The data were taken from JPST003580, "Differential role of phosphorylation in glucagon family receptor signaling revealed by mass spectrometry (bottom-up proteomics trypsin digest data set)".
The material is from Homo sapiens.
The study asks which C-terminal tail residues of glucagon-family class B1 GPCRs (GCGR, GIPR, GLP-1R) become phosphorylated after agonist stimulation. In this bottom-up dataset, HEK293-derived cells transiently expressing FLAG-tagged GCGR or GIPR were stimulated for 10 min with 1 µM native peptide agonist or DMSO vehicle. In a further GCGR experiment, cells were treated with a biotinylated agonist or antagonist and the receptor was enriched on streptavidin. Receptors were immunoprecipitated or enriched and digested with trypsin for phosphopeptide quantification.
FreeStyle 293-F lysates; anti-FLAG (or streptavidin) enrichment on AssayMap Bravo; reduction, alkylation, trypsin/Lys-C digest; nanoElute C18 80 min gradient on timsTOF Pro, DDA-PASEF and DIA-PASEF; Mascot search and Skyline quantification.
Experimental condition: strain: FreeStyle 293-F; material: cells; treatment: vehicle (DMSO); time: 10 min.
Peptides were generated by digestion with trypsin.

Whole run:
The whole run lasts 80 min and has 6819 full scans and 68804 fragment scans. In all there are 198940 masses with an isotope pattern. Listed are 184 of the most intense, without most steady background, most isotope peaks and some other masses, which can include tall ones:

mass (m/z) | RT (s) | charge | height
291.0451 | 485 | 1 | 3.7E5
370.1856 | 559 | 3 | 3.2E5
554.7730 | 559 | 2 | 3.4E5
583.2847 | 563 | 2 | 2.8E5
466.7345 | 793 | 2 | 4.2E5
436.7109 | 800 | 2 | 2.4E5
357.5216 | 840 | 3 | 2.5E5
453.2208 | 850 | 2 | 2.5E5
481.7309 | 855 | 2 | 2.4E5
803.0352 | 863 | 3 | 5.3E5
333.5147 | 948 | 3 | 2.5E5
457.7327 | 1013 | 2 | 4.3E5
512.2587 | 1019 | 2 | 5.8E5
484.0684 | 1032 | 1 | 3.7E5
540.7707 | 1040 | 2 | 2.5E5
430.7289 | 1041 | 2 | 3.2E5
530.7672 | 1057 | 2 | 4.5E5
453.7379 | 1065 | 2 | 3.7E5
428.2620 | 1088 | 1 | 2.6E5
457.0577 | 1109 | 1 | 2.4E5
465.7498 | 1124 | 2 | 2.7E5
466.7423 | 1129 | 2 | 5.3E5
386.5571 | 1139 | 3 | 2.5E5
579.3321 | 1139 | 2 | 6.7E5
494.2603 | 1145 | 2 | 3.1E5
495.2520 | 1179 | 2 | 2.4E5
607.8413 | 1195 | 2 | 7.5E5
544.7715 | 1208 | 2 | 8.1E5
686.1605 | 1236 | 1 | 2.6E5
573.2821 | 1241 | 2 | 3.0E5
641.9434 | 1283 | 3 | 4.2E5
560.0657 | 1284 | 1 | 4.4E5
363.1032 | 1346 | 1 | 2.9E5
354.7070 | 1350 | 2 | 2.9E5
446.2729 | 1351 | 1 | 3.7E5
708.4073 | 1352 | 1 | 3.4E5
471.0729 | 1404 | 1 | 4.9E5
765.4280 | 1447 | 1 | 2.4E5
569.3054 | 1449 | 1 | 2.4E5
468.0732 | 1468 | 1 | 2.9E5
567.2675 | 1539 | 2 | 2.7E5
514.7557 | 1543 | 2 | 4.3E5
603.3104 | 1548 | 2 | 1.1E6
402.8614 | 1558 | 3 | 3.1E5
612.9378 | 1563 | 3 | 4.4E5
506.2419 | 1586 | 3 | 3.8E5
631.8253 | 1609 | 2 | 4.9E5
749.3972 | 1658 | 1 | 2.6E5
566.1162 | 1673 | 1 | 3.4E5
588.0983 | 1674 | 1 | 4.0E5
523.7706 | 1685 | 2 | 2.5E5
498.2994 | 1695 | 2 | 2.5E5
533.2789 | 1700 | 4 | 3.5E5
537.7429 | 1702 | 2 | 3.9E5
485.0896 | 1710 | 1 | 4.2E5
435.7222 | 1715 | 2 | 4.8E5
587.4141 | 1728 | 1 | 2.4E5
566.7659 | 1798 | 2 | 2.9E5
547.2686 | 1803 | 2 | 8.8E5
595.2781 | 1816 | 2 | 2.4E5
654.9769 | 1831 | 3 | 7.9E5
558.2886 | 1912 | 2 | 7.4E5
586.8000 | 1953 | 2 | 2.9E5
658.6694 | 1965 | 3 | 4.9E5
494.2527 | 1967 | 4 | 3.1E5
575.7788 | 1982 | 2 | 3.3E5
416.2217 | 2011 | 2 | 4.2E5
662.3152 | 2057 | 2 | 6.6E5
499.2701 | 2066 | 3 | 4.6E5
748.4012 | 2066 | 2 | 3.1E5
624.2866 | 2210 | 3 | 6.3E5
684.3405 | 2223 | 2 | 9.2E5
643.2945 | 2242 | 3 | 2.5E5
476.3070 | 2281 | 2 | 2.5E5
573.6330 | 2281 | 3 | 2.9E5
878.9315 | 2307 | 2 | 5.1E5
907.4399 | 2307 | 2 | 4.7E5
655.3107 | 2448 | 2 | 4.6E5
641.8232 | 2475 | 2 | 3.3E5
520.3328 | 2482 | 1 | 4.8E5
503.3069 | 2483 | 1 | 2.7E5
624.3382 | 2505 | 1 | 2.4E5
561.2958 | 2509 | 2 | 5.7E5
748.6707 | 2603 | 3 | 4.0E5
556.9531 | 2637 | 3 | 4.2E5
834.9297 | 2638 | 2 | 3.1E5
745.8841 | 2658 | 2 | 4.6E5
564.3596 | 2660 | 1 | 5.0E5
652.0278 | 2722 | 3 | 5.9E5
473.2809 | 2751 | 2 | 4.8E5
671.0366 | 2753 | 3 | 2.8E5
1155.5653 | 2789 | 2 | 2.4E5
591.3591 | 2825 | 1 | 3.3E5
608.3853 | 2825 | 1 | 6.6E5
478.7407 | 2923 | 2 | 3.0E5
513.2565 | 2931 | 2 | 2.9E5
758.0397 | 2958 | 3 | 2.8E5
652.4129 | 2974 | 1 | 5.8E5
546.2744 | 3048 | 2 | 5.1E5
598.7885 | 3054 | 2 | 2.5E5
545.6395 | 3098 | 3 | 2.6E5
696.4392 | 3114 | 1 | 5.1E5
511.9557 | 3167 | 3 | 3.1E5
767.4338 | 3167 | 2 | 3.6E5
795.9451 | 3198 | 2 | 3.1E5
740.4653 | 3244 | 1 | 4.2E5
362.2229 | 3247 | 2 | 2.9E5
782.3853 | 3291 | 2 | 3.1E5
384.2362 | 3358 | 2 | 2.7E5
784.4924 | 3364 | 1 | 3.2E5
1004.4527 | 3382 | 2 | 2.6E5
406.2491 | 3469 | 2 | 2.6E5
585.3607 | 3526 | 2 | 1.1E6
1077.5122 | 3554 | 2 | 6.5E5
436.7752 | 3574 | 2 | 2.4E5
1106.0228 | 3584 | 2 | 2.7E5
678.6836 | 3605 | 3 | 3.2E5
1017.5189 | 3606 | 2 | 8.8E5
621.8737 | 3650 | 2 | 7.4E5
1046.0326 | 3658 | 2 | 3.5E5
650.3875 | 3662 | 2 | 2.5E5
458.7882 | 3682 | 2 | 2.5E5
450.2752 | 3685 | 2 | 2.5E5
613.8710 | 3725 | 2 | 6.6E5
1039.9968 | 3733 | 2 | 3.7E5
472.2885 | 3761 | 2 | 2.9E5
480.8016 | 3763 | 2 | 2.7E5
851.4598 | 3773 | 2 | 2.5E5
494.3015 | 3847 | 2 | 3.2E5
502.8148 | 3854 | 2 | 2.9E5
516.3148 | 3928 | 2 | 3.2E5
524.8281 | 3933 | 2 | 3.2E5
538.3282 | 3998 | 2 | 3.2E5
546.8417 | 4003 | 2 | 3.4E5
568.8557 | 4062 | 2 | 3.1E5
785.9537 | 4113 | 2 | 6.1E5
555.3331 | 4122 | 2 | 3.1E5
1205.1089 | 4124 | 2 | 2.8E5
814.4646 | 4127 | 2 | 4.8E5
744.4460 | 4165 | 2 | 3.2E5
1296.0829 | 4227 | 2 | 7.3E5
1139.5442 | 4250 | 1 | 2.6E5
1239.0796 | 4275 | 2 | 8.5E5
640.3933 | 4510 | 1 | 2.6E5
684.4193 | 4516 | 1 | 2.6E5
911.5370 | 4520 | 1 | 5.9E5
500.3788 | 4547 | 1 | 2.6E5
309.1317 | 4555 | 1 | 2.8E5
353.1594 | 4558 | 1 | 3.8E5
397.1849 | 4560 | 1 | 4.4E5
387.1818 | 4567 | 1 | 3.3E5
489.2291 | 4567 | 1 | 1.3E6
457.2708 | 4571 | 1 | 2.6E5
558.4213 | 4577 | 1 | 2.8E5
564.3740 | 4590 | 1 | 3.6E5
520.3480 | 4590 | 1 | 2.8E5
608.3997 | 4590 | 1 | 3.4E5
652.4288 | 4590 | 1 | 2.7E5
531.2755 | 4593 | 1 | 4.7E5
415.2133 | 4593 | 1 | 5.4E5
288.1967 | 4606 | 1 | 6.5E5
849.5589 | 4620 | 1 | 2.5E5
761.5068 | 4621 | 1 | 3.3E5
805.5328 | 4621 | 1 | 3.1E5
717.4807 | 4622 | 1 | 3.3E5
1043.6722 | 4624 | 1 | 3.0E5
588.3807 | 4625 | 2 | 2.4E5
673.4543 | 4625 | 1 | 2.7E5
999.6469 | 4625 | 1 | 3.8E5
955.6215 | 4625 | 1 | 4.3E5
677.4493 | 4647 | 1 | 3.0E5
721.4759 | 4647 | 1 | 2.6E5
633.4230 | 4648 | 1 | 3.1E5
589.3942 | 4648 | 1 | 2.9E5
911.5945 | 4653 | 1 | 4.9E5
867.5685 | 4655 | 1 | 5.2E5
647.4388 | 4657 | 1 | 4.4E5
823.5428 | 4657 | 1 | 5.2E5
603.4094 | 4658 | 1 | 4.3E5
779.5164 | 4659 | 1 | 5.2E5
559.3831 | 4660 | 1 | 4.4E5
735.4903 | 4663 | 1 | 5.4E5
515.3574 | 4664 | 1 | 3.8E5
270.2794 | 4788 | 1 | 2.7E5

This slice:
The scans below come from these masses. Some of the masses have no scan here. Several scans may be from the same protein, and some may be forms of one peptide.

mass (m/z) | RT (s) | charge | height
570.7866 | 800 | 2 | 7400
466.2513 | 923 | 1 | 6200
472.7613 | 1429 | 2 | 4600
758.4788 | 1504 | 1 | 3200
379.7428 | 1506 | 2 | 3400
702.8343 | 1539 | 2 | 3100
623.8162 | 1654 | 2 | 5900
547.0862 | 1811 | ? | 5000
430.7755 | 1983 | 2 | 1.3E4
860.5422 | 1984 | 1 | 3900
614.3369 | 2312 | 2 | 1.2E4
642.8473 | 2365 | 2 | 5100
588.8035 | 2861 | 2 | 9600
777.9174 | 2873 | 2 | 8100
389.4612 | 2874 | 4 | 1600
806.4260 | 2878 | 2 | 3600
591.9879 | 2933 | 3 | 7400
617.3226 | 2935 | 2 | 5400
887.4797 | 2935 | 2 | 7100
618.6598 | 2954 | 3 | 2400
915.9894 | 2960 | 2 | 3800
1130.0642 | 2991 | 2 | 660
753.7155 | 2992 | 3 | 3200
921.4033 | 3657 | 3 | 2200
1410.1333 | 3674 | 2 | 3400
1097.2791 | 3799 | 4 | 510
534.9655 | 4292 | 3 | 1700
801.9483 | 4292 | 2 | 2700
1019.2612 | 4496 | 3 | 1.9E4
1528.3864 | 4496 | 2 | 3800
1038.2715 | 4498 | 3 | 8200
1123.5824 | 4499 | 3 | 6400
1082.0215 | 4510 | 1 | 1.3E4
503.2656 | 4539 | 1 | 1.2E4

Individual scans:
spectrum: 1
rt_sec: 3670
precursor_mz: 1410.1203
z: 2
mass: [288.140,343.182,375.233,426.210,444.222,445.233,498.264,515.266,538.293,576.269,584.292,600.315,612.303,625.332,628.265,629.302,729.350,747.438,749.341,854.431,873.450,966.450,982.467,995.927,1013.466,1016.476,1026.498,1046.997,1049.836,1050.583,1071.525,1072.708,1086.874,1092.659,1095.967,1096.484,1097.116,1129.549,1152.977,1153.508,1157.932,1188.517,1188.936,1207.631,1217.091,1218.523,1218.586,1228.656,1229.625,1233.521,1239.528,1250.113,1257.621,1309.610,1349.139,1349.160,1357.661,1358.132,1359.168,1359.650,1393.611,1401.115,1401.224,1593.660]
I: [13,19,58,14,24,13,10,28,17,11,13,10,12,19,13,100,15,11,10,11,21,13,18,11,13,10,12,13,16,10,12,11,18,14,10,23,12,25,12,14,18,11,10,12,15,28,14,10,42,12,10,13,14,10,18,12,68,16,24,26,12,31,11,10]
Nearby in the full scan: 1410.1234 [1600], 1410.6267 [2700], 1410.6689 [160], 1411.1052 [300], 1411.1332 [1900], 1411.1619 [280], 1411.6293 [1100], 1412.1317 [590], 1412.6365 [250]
Ion assignments:
y3 +TVR	375.233
y4 +Y	538.293
y5 +S	625.332
y7 +TF	873.450
y10 +DDD	1218.523
y18²⁺	1095.967
y19²⁺ +N	1152.977
y20²⁺ +A	1188.517
b2 +[Carbamidomethyl]-VW	343.182
b3 +T	444.222
b4 +A	515.266
b5 +N	629.302
b7 +PQ	854.431
b8 +Q	982.467
b9 +F	1129.549
b11 +VE	1357.661
b3-H2O	426.210
p-H2O²⁺	1401.115
PQQFV internal	600.315
Assignment: [Carbamidomethyl]-VWTANPQQFVEDEDDDTFSYTVR, 75%

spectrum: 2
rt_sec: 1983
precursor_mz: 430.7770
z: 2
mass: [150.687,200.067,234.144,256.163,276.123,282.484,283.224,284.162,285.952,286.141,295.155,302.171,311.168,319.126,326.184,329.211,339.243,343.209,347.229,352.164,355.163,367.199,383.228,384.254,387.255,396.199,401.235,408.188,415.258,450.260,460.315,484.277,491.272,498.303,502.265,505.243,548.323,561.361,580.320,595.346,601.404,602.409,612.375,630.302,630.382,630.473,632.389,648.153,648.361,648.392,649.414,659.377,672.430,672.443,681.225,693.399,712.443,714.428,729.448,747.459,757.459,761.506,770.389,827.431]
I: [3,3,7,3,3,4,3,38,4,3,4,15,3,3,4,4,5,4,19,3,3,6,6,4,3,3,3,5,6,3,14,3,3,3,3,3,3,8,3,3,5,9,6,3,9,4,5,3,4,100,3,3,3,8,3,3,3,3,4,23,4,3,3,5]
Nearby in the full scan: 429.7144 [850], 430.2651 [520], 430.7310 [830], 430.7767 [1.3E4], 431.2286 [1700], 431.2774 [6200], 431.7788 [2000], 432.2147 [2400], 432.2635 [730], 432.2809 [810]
Ion assignments:
y2 +SK	234.144
y3 +I	347.229
y4 +L	460.315
y5 +T	561.361
y6 +S	648.392
y7 +V	747.459
b4	401.235
y6-H2O	630.382
y7-H2O	729.448
b4-H2O	383.228
STL-H2O internal	284.162
STL internal	302.171
STLI internal	415.258
Assignment: LVSTLISK, 99%

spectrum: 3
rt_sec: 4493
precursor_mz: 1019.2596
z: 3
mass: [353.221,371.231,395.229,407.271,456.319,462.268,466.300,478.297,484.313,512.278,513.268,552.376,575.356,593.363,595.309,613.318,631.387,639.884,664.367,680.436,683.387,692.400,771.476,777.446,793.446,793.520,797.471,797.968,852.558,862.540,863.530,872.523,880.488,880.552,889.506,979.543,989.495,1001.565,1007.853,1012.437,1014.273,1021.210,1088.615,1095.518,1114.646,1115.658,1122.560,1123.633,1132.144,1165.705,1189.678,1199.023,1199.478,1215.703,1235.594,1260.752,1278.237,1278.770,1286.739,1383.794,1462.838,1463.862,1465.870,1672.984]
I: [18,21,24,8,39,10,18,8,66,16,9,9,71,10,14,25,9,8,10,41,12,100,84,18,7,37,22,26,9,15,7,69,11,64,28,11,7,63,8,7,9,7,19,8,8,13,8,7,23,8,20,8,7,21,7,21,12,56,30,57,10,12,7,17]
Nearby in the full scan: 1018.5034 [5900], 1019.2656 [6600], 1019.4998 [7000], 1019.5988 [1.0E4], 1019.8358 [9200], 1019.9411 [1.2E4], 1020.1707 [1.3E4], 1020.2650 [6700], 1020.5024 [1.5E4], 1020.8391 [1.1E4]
Ion assignments:
y3 +FLK	407.271
y4 +A	478.297
y5 +P	575.356
y7 +PV	771.476
y8 +T	872.523
y9 +E	1001.565
y10 +L	1114.646
y11 +T	1215.703
y12 +A	1286.739
y13 +P	1383.794
y13²⁺	692.400
y15²⁺ +PL	797.471
y17²⁺ +PS	889.506
y21²⁺	1088.615
y22²⁺ +S	1132.144
b4	371.231
b5 +L	484.313
b7 +PV	680.436
b8 +L	793.520
b9 +S	880.552
b12 +PTS	1165.705
b13 +L	1278.770
b15 +PS	1462.838
b17 +PL	1672.984
y13-H2O²⁺	683.387
y22-NH3²⁺	1123.633
y25-NH3²⁺	1278.237
b4-H2O	353.221
b5-H2O	466.300
b9-H2O	862.540
b13-H2O	1260.752
a5	456.319
a9	852.558
LPSP internal	395.229
PLPATL internal	593.363
PATLET internal	613.318
y15²⁺+i	797.968
Assignment: LGSLLPVLSPTSLPSPLPATLETPVPAFLK, 99%

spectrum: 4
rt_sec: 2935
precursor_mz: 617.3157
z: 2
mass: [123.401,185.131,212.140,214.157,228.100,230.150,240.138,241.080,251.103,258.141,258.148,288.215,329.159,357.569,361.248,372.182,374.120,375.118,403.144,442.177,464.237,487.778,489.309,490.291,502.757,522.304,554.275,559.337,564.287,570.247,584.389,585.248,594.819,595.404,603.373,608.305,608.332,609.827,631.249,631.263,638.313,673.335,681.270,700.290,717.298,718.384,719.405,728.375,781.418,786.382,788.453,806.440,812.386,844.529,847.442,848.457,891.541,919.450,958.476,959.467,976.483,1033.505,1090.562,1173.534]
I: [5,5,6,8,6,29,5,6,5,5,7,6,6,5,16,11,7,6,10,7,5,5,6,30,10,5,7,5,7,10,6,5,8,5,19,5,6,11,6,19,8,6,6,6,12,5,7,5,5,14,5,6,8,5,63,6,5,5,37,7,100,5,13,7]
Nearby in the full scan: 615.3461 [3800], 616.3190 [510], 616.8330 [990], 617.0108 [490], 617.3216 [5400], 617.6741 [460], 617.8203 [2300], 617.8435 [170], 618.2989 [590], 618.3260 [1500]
Ion assignments:
y3 +TLK	361.248
y4 +E	490.291
y5 +L	603.373
y6 +D	718.384
y7 +E	847.442
y8 +E	976.483
b2 +[Carbamidomethyl]-SL	258.148
b5 +EED	631.263
y8-H2O	958.476
y8-NH3	959.467
b2-H2O	240.138
a2	230.150
p-H2O²⁺	608.305
LEE internal	372.182
EED internal	374.120
Assignment: [Carbamidomethyl]-SLEEDLETLK, 70%

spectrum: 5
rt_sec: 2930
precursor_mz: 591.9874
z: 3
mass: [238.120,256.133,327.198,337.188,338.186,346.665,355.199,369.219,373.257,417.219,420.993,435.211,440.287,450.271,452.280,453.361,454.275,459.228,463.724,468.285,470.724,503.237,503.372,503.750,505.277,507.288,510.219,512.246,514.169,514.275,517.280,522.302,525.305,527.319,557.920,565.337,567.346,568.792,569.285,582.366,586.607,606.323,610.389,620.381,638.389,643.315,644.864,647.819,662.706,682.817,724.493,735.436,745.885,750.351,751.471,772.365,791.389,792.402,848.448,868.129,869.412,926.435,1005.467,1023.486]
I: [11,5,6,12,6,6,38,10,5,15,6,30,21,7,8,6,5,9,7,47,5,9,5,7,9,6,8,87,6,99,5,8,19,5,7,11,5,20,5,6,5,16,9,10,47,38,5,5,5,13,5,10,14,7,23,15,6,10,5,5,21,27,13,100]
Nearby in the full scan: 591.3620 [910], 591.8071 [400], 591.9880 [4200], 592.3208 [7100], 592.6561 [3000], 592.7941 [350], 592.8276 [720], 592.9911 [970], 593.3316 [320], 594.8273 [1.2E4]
Ion assignments:
y4	417.219
y5 +P	514.275
y6 +E	643.315
y7 +E	772.365
y8 +P	869.412
y8²⁺	435.211
y9 +G	926.435
y9²⁺	463.724
y10 +P	1023.486
y10²⁺	512.246
y11²⁺ +L	568.792
y15²⁺	745.885
b7	638.389
b8 +L	751.471
y10-H2O	1005.467
y10-H2O²⁺	503.237
b7-H2O	620.381
a7	610.389
PASV internal	355.199
PASVL internal	468.285
PGPEE internal	510.219
PASVLP internal	565.337
Assignment: VAIPASVLPGPEEPGGQR, 99%

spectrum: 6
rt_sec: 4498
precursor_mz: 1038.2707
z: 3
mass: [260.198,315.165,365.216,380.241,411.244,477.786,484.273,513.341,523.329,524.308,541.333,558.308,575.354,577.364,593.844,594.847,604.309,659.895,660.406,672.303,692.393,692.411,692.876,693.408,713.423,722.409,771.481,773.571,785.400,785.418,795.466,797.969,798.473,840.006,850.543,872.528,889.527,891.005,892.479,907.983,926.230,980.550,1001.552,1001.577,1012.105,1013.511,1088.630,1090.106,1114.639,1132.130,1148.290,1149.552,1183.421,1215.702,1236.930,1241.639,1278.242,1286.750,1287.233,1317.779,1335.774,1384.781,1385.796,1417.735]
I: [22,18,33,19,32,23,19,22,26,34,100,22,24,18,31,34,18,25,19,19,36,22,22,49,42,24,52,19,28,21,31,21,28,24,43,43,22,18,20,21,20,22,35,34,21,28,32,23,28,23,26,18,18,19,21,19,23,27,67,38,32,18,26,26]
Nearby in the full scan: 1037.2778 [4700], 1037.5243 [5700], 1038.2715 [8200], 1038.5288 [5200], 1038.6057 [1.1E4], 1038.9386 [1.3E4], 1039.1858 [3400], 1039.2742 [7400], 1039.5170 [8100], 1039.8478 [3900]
Ion assignments: none
Assignment: unknown

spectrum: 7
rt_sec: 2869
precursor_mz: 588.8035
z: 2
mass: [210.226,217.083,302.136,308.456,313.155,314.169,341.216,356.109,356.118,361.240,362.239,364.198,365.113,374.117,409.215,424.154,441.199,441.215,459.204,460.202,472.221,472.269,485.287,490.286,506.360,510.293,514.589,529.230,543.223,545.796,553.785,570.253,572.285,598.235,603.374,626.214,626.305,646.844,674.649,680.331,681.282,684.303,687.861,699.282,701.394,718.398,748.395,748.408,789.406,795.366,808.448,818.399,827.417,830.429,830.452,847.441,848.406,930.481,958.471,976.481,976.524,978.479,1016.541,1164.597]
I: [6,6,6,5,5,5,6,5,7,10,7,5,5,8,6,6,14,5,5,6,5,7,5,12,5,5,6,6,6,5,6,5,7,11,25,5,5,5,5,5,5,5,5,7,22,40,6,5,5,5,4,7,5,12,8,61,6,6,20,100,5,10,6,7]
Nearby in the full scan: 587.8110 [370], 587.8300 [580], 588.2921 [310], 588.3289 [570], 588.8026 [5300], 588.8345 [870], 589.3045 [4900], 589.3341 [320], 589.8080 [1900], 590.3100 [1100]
Ion assignments:
y3 +TLK	361.240
y4 +E	490.286
y5 +L	603.374
y6 +D	718.398
y7 +E	847.441
y8 +E	976.481
b4	459.204
y4-H2O	472.269
y8-H2O	958.471
b4-H2O	441.199
EED-H2O internal	356.109
EED internal	374.117
Assignment: SLEEDLETLK, 99%

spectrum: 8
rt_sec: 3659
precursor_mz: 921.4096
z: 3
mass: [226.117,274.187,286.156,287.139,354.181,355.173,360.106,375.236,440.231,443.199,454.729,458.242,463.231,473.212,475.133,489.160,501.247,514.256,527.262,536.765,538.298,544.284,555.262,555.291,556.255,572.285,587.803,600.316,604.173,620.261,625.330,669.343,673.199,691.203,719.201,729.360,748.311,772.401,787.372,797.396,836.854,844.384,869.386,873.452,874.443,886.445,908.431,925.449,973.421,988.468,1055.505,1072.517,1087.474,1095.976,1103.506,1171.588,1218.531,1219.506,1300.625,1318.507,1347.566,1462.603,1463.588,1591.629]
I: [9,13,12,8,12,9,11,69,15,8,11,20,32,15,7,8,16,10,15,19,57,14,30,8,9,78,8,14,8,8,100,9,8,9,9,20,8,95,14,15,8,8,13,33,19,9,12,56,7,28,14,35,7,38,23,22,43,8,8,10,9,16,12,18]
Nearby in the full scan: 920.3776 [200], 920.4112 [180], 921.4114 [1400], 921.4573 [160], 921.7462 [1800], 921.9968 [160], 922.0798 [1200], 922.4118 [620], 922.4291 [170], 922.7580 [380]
Ion assignments:
y2 +VR	274.187
y3 +T	375.236
y4 +Y	538.298
y5 +S	625.330
y6 +F	772.401
y7 +T	873.452
y8 +D	988.468
y9 +D	1103.506
y10 +D	1218.531
y11 +E	1347.566
y12 +D	1462.603
y13 +E	1591.629
y18²⁺	1095.976
b2 +VW	286.156
b4 +TA	458.242
b5 +N	572.285
b6 +P	669.343
b7 +Q	797.396
b8 +Q	925.449
b9 +F	1072.517
b10 +V	1171.588
b11 +E	1300.625
y14-H2O²⁺	836.854
y18-NH3²⁺	1087.474
b4-H2O	440.231
b5-NH3	555.262
b8-NH3	908.431
b9-NH3	1055.505
PQ internal	226.117
PQQ internal	354.181
DED internal	360.106
WTAN internal	473.212
DEDD internal	475.133
PQQF internal	501.247
PQQFV internal	600.316
PQQFVE internal	729.360
Assignment: VWTANPQQFVEDEDDDTFSYTVR, 99%

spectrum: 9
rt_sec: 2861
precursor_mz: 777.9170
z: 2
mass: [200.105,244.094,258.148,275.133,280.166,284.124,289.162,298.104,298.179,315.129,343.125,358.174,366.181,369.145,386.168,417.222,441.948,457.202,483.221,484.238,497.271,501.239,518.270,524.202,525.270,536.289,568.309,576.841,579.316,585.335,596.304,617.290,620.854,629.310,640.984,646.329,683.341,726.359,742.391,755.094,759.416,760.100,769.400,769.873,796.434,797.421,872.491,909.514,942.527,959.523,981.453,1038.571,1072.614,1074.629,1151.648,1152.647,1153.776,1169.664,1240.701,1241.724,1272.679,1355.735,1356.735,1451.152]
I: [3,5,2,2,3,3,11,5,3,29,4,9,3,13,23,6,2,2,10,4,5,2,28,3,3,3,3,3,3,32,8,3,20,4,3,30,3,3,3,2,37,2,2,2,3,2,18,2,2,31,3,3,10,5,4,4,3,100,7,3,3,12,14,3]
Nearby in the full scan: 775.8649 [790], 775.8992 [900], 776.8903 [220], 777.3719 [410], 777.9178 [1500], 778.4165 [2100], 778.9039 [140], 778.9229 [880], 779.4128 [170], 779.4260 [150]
Ion assignments:
y3 +GGR	289.162
y4 +Q	417.222
y5 +T	518.270
y6 +Q	646.329
y7 +L	759.416
y8 +L	872.491
y9 +S	959.523
y10 +L	1072.614
y11 +P	1169.664
y11²⁺	585.335
y12 +A	1240.701
y12²⁺	620.854
y13 +D	1355.735
y14²⁺ +Q	742.391
b2 +AQ	200.105
b3 +D	315.129
b4 +A	386.168
b5 +P	483.221
b6 +L	596.304
b7 +S	683.341
b8 +L	796.434
b9 +L	909.514
y5-NH3	501.239
y6-NH3	629.310
y11-H2O	1151.648
y11-NH3	1152.647
b3-NH3	298.104
b4-NH3	369.145
a4	358.174
a6	568.309
p-NH3²⁺	769.400
QD internal	244.094
PLS-H2O internal	280.166
DAP internal	284.124
PLS internal	298.179
y13+i	1356.735
Assignment: AQDAPLSLLQTQGGR, 99%

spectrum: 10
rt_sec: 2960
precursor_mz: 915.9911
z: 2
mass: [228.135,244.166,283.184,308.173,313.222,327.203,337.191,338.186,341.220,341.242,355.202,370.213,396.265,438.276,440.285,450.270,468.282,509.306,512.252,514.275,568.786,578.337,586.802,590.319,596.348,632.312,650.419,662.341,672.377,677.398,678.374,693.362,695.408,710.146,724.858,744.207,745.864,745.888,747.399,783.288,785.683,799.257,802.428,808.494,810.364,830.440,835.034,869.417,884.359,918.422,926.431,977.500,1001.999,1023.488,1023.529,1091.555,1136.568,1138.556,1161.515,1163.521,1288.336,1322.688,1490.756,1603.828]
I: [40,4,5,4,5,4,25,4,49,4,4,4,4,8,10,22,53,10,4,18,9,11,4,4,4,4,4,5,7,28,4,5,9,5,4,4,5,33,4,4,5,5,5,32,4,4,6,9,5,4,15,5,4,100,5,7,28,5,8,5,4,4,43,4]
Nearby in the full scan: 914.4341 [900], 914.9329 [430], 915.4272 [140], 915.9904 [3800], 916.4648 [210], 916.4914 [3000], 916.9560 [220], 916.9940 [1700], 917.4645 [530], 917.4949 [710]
Relative to scan 5, the neutral mass is about 57.03 Da heavier. Recurring here: that scan's y5, y8, y9, y10, y10²⁺, y11²⁺ and y15²⁺. Shifted by that mass: that scan's b7 to 695.408, b8 to 808.494.
Ion assignments:
y5	514.275
y8 +PEE	869.417
y9 +G	926.431
y10 +P	1023.488
y10²⁺	512.252
y11 +L	1136.568
y11²⁺	568.786
y13 +SV	1322.688
y15 +PA	1490.756
y15²⁺	745.888
y16 +I	1603.828
y16²⁺	802.428
b2 +[Carbamidomethyl]-VA	228.135
b3 +I	341.220
b4 +P	438.276
b5 +A	509.306
b6 +S	596.348
b7 +V	695.408
b8 +L	808.494
b6-H2O	578.337
b7-H2O	677.398
a3	313.222
PASVL internal	468.282
Assignment: [Carbamidomethyl]-VAIPASVLPGPEEPGGQR, 70%

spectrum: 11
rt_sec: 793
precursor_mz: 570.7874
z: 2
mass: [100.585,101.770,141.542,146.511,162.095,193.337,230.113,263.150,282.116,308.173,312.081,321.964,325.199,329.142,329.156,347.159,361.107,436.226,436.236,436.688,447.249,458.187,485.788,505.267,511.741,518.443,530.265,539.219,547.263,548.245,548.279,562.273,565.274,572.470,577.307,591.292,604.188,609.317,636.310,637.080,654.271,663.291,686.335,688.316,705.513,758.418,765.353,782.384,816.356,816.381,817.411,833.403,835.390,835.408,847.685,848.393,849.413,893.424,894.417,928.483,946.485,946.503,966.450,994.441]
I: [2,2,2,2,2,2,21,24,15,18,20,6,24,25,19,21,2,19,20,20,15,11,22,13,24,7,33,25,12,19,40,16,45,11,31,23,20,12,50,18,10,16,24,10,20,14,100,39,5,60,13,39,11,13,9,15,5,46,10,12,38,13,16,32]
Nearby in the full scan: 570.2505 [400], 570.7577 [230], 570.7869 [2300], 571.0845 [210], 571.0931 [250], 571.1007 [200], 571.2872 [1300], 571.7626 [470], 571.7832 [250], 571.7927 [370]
Ion assignments:
y4	505.267
y7 +QEA	833.403
y8 +L	946.485
b2 +[Carbamidomethyl]-HL	308.173
b3 +Q	436.226
b4 +E	565.274
b5 +A	636.310
b6 +E	765.353
b7 +Q	893.424
b8 +T	994.441
y6-NH3	688.316
y7-NH3	816.381
y8-H2O	928.483
b4-H2O	547.263
b4-NH3	548.245
p-NH3²⁺	562.273
QT internal	230.113
QEAE internal	458.187
Assignment: [Carbamidomethyl]-HLQEAEQTK, 85%

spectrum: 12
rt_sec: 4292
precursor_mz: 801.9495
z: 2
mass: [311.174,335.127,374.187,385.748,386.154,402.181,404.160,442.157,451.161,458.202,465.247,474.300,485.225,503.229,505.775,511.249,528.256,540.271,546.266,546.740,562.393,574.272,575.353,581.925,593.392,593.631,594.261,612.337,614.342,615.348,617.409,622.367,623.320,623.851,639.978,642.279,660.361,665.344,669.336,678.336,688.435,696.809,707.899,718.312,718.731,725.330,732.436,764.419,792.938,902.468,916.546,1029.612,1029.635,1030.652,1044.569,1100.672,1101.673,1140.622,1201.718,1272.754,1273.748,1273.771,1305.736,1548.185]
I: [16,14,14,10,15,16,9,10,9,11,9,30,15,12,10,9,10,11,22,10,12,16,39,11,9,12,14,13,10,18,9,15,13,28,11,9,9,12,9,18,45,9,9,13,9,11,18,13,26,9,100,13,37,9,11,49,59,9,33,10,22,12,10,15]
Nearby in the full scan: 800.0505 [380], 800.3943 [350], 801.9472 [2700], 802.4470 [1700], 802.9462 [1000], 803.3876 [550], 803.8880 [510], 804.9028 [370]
Ion assignments:
y4	474.300
y5 +T	575.353
y6 +L	688.435
y8 +DI	916.546
y9 +I	1029.635
y10 +A	1100.672
y11 +T	1201.718
y12 +A	1272.754
b4	402.181
b5 +T	503.229
b6 +A	574.272
y13-H2O²⁺	707.899
b5-H2O	485.225
b7-H2O	669.336
a4	374.187
p-H2O²⁺	792.938
C[Carbamidomethyl]ATA internal	404.160
y10+i	1101.673
Assignment: GLC[Carbamidomethyl]ATAIDILTTVVR, 99%

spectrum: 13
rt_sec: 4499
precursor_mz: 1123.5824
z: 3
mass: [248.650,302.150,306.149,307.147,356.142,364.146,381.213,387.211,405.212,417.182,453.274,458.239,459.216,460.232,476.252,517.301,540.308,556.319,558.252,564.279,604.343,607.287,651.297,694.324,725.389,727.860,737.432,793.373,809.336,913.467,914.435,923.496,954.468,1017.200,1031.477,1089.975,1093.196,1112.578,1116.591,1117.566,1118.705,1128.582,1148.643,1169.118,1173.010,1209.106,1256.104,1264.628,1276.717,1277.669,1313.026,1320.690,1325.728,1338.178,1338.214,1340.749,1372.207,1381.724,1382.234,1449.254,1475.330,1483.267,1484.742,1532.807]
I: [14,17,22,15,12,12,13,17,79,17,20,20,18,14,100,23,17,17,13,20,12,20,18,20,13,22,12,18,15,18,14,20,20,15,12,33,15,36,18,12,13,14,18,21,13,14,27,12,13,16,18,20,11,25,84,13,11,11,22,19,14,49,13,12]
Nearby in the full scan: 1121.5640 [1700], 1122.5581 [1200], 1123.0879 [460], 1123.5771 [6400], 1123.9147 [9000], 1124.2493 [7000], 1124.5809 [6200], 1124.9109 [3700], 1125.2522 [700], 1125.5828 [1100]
Ion assignments:
y8	913.467
y24²⁺	1338.214
y25²⁺ +S	1381.724
b2 +[Carbamidomethyl]-FT	306.149
b3 +V	405.212
b4 +A	476.252
b5 +M	607.287
b6 +S	694.324
b4-H2O	458.239
b10-H2O	1128.582
p-H2O³⁺	1117.566
PPSV internal	381.213
PELI internal	453.274
y25²⁺+i	1382.234
Assignment: [Carbamidomethyl]-FTVAMSPELIQQFLQATVSGLHETQPPSVR, 40%

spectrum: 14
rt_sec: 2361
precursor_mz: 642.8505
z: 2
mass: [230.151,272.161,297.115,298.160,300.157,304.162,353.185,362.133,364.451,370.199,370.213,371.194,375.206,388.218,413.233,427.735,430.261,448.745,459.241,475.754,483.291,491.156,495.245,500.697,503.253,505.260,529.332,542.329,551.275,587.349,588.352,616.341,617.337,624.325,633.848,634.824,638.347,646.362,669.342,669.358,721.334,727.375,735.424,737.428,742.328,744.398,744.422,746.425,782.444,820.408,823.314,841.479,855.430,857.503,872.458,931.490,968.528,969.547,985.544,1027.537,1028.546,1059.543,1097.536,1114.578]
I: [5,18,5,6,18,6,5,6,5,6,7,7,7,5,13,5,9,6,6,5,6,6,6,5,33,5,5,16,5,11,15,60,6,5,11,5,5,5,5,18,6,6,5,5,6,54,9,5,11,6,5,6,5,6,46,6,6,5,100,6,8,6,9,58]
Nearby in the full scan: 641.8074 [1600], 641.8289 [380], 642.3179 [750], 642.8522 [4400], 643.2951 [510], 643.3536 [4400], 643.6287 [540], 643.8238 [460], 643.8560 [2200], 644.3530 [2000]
Ion assignments:
y2 +ER	304.162
y3 +A	375.206
y4 +Q	503.253
y5 +L	616.341
y6 +Q	744.398
y7 +Q	872.458
y8 +L	985.544
y9 +E	1114.578
b2 +[Carbamidomethyl]-LE	300.157
b3 +L	413.233
b5 +QQ	669.358
b6 +L	782.444
y6-NH3	727.375
y7-NH3	855.430
y7-H2O²⁺	427.735
y8-NH3	968.528
a2	272.161
p-H2O²⁺	633.848
ELQ-H2O internal	353.185
ELQ internal	371.194
LQQL internal	483.291
Assignment: [Carbamidomethyl]-LELQQLQAER, 85%

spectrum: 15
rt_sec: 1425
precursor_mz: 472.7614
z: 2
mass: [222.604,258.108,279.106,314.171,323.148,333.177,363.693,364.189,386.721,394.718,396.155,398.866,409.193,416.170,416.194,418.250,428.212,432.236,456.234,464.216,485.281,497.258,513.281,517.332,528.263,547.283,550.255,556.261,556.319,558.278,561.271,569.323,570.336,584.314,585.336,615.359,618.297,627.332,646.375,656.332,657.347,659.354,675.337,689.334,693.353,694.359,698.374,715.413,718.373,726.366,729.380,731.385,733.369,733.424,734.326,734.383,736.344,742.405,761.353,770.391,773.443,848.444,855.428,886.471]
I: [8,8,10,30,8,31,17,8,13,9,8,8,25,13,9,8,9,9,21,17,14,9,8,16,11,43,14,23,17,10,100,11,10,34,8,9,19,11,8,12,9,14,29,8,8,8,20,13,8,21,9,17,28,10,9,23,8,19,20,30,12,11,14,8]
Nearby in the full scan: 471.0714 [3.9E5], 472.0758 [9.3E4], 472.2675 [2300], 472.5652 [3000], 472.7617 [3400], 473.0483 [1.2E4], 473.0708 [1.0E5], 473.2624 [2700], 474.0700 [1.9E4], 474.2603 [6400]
Ion assignments:
y3 +AWR	432.236
y4 +E	561.271
y5 +G	618.297
y6 +L	731.385
b4	513.281
b5 +A	584.314
b6 +W	770.391
a4	485.281
a5	556.319
GEA internal	258.108
Assignment: [Carbamidomethyl]-RLGEAWR, 80%

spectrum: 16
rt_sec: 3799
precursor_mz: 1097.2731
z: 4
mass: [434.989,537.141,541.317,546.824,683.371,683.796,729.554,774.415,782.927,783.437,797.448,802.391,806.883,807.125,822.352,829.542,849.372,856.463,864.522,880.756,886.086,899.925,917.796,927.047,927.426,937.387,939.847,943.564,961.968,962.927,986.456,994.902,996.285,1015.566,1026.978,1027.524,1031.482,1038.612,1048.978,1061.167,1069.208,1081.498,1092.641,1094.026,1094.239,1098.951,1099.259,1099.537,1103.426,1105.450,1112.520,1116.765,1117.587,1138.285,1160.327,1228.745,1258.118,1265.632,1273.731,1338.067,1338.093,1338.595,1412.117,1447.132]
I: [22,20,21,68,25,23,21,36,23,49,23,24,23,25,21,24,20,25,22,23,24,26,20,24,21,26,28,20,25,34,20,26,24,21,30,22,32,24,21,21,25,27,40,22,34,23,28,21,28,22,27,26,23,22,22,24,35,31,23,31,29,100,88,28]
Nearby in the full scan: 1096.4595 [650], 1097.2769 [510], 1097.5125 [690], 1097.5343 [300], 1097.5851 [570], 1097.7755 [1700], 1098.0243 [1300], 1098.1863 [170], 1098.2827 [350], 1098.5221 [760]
Ion assignments:
y12²⁺	683.796
y24²⁺	1338.093
y26²⁺ +AF	1447.132
b10	1092.641
b10²⁺	546.824
b12²⁺ +IC[Carbamidomethyl]	683.371
b14²⁺ +QA	782.927
b15²⁺ +F	856.463
b29³⁺	1069.208
b14-NH3²⁺	774.415
Assignment: NTKPPLSQLLIC[Carbamidomethyl]QAFPAVAQC[Carbamidomethyl]TLHTDDNATM[Oxidation]QNGGEC[Carbamidomethyl]LR, 60%

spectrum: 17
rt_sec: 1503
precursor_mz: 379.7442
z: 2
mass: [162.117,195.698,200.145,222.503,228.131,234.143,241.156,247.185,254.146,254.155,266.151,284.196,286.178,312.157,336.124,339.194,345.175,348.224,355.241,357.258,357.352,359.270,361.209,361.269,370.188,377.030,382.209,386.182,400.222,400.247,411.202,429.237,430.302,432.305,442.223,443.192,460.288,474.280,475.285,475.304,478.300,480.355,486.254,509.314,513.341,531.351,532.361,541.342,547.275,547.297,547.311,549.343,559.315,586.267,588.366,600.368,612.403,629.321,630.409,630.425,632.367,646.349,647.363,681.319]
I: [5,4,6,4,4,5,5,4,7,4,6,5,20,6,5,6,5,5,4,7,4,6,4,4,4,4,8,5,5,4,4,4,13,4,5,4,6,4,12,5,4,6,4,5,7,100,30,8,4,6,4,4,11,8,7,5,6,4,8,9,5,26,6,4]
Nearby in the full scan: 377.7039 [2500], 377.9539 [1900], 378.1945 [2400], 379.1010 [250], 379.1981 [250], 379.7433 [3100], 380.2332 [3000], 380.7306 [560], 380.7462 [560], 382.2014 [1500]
Ion assignments:
y3 +LVK	359.270
y4 +A	430.302
y5 +T	531.351
y6 +V	630.425
b2 +[Carbamidomethyl]-AV	228.131
b4 +TA	400.222
y5-H2O	513.341
y6-H2O	612.403
b4-H2O	382.209
ALV internal	284.196
TAL internal	286.178
Assignment: [Carbamidomethyl]-AVTALVK, 85%

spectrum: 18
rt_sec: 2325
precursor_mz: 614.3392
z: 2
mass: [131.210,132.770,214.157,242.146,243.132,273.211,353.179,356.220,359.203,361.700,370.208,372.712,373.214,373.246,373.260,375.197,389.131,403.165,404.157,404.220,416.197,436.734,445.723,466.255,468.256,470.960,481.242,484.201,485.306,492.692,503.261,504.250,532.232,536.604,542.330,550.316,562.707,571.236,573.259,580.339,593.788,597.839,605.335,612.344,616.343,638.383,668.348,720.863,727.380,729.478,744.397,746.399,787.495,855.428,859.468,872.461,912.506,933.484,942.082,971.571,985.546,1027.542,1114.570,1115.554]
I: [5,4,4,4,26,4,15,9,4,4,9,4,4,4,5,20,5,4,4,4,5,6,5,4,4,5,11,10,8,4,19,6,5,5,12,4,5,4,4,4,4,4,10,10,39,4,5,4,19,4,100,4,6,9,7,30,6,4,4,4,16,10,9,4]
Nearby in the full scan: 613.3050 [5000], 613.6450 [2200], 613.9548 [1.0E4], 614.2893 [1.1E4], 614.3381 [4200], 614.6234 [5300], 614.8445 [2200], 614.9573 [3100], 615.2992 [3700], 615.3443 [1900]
Against scan 14, the neutral mass is about 57.02 Da lighter. The peaks in common include scan 14's y3, y4, y5, y6, y7, y8 and y9. Shifted by that mass: scan 14's b2 to 243.132, b3 to 356.220, b5 to 612.344.
Ion assignments:
y3 +AER	375.197
y4 +Q	503.261
y5 +L	616.343
y6 +Q	744.397
y7 +Q	872.461
y7²⁺	436.734
y8 +L	985.546
y9 +E	1114.570
b2 +LE	243.132
b3 +L	356.220
b5 +QQ	612.344
y6-NH3	727.380
y7-NH3	855.428
p-H2O²⁺	605.335
LQQ internal	370.208
Assignment: LELQQLQAER, 99%

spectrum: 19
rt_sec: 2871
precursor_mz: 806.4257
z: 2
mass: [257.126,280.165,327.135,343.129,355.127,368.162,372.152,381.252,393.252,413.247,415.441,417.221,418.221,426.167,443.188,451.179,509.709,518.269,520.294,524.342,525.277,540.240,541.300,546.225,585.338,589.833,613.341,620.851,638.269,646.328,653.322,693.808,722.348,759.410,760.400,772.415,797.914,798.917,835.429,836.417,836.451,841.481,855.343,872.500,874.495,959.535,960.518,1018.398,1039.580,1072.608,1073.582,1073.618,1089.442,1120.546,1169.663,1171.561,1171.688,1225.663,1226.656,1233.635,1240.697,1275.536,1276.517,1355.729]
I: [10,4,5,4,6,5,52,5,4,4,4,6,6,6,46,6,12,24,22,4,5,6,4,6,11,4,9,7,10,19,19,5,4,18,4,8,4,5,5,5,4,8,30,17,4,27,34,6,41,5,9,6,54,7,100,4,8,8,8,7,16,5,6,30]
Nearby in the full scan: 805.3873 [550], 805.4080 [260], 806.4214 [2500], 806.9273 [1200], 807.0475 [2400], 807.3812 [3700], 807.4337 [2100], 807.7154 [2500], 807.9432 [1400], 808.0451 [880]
Against scan 9, this peptide measures about 57.02 Da heavier. The peaks in common include scan 9's y8, y9, y10, y11, y11²⁺, y12, y12²⁺ and y13. Moved by the same mass: scan 9's b2 to 257.126, b3 to 372.152, b4 to 443.188, b5 to 540.240, b6 to 653.322.
Ion assignments:
y4	417.221
y5 +T	518.269
y6 +Q	646.328
y7 +L	759.410
y8 +L	872.500
y9 +S	959.535
y10 +L	1072.608
y11 +P	1169.663
y11²⁺	585.338
y12 +A	1240.697
y12²⁺	620.851
y13 +D	1355.729
b2 +[Carbamidomethyl]-AQ	257.126
b3 +D	372.152
b4 +A	443.188
b5 +P	540.240
b6 +L	653.322
b3-NH3	355.127
b4-NH3	426.167
b7-H2O	722.348
b8-H2O	835.429
b8-NH3	836.417
p-NH3²⁺	797.914
PLSLL internal	524.342
y10+i	1073.618
Assignment: [Carbamidomethyl]-AQDAPLSLLQTQGGR, 75%

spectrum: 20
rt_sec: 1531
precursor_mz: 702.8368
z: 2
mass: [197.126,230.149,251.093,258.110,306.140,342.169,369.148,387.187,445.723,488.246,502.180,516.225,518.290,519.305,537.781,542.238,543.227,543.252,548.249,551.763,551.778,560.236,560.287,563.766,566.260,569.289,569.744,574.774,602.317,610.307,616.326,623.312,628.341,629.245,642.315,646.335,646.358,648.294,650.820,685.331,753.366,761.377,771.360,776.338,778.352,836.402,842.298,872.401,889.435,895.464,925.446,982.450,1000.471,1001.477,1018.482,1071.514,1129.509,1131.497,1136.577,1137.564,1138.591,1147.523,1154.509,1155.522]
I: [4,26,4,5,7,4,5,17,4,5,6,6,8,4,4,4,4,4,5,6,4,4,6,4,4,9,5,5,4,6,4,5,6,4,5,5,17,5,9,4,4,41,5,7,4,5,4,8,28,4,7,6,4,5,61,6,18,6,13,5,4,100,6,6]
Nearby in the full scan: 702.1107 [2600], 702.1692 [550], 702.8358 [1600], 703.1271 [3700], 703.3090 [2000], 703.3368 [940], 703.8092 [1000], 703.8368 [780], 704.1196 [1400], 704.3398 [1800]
Ion assignments:
y4	518.290
y5 +Q	646.358
y6 +D	761.377
y7 +Q	889.435
y8 +E	1018.482
y9 +E	1147.523
b3 +[Carbamidomethyl]-SLE	387.187
b4 +E	516.225
y5-H2O	628.341
y7-NH3	872.401
y8-H2O	1000.471
y9-H2O	1129.509
a2	230.149
EQ internal	258.110
EEQD internal	502.180
y8-H2O+i	1001.477
Assignment: [Carbamidomethyl]-SLEEQDQETLR, 70%

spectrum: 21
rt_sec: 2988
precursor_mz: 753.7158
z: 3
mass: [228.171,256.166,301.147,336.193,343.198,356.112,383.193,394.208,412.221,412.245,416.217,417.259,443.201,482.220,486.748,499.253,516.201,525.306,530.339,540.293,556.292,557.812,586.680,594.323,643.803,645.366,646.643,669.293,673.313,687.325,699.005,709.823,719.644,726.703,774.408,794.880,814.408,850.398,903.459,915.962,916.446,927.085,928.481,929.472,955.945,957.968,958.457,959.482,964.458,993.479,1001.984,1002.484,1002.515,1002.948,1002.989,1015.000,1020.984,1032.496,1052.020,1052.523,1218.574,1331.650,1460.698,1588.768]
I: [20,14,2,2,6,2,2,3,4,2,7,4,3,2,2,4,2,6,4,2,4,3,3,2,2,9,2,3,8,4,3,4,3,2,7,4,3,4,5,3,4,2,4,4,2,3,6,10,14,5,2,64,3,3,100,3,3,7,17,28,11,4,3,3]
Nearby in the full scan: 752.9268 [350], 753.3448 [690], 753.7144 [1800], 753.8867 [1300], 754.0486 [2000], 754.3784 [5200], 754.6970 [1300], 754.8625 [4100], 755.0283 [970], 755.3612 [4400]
Ion assignments:
y3 +NRK	417.259
y4 +L	530.339
y5 +D	645.366
y6 +E	774.408
y7 +E	903.459
y8 +E	1032.496
y9 +W	1218.574
y10 +I	1331.650
y11 +E	1460.698
y12 +Q	1588.768
y12²⁺	794.880
y16²⁺	1002.484
y17²⁺ +V	1052.020
b2 +[Carbamidomethyl]-VV	256.166
b3 +S	343.198
b8	928.481
y13-NH3²⁺	850.398
y16-H2O²⁺	993.479
b4-H2O	412.221
b5-H2O	525.306
a2	228.171
SSLQ internal	416.217
LQQE internal	499.253
y16²⁺+i	1002.989
y17²⁺+i	1052.523
Assignment: [Carbamidomethyl]-VVSSLQQEIWEEEDLNRK, 85%

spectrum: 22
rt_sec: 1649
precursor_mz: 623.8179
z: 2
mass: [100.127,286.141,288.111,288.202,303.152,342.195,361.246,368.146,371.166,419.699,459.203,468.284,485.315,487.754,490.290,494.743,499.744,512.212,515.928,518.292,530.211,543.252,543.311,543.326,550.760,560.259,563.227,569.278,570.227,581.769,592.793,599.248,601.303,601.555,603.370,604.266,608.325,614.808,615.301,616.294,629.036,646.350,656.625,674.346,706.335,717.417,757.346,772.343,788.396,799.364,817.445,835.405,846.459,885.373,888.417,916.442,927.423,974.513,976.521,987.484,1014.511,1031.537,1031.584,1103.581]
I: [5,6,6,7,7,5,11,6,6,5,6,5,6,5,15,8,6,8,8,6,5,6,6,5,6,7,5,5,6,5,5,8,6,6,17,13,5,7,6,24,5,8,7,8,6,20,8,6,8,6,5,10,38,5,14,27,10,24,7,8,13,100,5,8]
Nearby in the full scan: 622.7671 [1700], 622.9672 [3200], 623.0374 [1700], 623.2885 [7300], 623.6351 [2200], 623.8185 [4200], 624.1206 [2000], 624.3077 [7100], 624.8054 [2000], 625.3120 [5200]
Ion assignments: none
Assignment: no peptide assigned

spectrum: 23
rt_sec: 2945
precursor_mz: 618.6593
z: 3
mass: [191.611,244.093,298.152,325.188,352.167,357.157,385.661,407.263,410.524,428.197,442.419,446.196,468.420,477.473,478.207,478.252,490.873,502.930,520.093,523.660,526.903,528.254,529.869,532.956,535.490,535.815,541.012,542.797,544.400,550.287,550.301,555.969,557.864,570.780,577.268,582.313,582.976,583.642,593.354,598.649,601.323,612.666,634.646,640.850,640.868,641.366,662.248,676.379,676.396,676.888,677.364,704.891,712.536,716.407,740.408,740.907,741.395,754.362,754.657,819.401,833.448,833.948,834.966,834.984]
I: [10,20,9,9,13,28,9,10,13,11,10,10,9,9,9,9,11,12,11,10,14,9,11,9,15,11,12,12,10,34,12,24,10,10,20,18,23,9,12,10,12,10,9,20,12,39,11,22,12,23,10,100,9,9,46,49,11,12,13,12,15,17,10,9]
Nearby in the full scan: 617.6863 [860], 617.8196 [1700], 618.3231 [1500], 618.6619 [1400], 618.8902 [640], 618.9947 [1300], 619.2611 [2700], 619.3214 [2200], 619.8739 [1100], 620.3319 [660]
Ion assignments:
y3 +FLK	407.263
y9²⁺	542.797
y11²⁺ +PV	640.850
y12²⁺ +A	676.379
y13²⁺ +G	704.891
y14²⁺ +A	740.408
y15²⁺ +W	833.448
y15³⁺	555.969
b4	446.196
b3-H2O	357.157
b4-H2O	428.197
p-H2O³⁺	612.666
GAPV internal	325.188
y14²⁺+i	740.907
y15²⁺+i	833.948
Assignment: TSWAGAPVH[Carbamidomethyl]LGQGQFLK, 35%

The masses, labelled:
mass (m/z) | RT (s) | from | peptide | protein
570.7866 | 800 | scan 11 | [Carbamidomethyl]-HLQEAEQTK | IPO9
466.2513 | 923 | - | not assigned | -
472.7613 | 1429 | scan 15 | [Carbamidomethyl]-RLGEAWR (uncertain) | NES, if the peptide is right
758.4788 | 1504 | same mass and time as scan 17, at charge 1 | [Carbamidomethyl]-AVTALVK | IPO9
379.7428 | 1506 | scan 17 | [Carbamidomethyl]-AVTALVK | IPO9
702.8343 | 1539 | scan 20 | [Carbamidomethyl]-SLEEQDQETLR (uncertain) | NES, if the peptide is right
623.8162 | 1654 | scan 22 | not assigned | -
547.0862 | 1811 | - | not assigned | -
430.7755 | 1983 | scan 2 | LVSTLISK | IPO9
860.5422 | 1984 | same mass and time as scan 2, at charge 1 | LVSTLISK | IPO9
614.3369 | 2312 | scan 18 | LELQQLQAER | NES
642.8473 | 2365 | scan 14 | [Carbamidomethyl]-LELQQLQAER | NES
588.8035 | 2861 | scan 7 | SLEEDLETLK | NES
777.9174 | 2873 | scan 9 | AQDAPLSLLQTQGGR | NES
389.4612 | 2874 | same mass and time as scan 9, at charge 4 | AQDAPLSLLQTQGGR | NES
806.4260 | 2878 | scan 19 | [Carbamidomethyl]-AQDAPLSLLQTQGGR (uncertain) | NES, if the peptide is right
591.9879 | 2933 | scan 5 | VAIPASVLPGPEEPGGQR | NES
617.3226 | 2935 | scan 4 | [Carbamidomethyl]-SLEEDLETLK (uncertain) | NES, if the peptide is right
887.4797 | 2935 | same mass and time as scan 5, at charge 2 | VAIPASVLPGPEEPGGQR | NES
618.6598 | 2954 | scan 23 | TSWAGAPVH[Carbamidomethyl]LGQGQFLK (only a guess) | NES, if the peptide is right
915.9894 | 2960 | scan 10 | [Carbamidomethyl]-VAIPASVLPGPEEPGGQR (uncertain) | NES, if the peptide is right
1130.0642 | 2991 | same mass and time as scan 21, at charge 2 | [Carbamidomethyl]-VVSSLQQEIWEEEDLNRK | NES
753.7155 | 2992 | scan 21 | [Carbamidomethyl]-VVSSLQQEIWEEEDLNRK | NES
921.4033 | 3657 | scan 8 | VWTANPQQFVEDEDDDTFSYTVR | IPO9
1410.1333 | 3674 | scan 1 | [Carbamidomethyl]-VWTANPQQFVEDEDDDTFSYTVR (uncertain) | IPO9, if the peptide is right
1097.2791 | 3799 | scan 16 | NTKPPLSQLLIC[Carbamidomethyl]QAFPAVAQC[Carbamidomethyl]TLHTDDNATM[Oxidation]QNGGEC[Carbamidomethyl]LR (uncertain) | IPO9, if the peptide is right
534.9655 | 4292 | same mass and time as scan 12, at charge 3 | GLC[Carbamidomethyl]ATAIDILTTVVR | IPO9
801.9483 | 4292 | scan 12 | GLC[Carbamidomethyl]ATAIDILTTVVR | IPO9
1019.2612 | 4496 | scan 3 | LGSLLPVLSPTSLPSPLPATLETPVPAFLK | NES
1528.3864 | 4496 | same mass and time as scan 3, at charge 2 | LGSLLPVLSPTSLPSPLPATLETPVPAFLK | NES
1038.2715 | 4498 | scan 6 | not assigned | -
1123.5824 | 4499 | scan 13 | [Carbamidomethyl]-FTVAMSPELIQQFLQATVSGLHETQPPSVR (only a guess) | IPO9, if the peptide is right
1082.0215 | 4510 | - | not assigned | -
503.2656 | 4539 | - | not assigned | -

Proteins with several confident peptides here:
- Scans 2, 8, 11, 12 and 17: 5 peptides of Importin-9 (IPO9, Q96P70). These scans cover residues 271-277, 377-399, 428-436, 665-679 and 766-773 of its 1041 residues. Scans 1, 13 and 16 may belong here too.
- Scans 3, 5, 7, 9, 14, 18 and 21: 6 peptides of Nestin (NES, P48681). These scans cover residues 223-232, 344-373, 407-421, 434-451, 515-532 and 578-587 of its 1621 residues. Scans 4, 10, 15, 19, 20 and 23 may belong here too.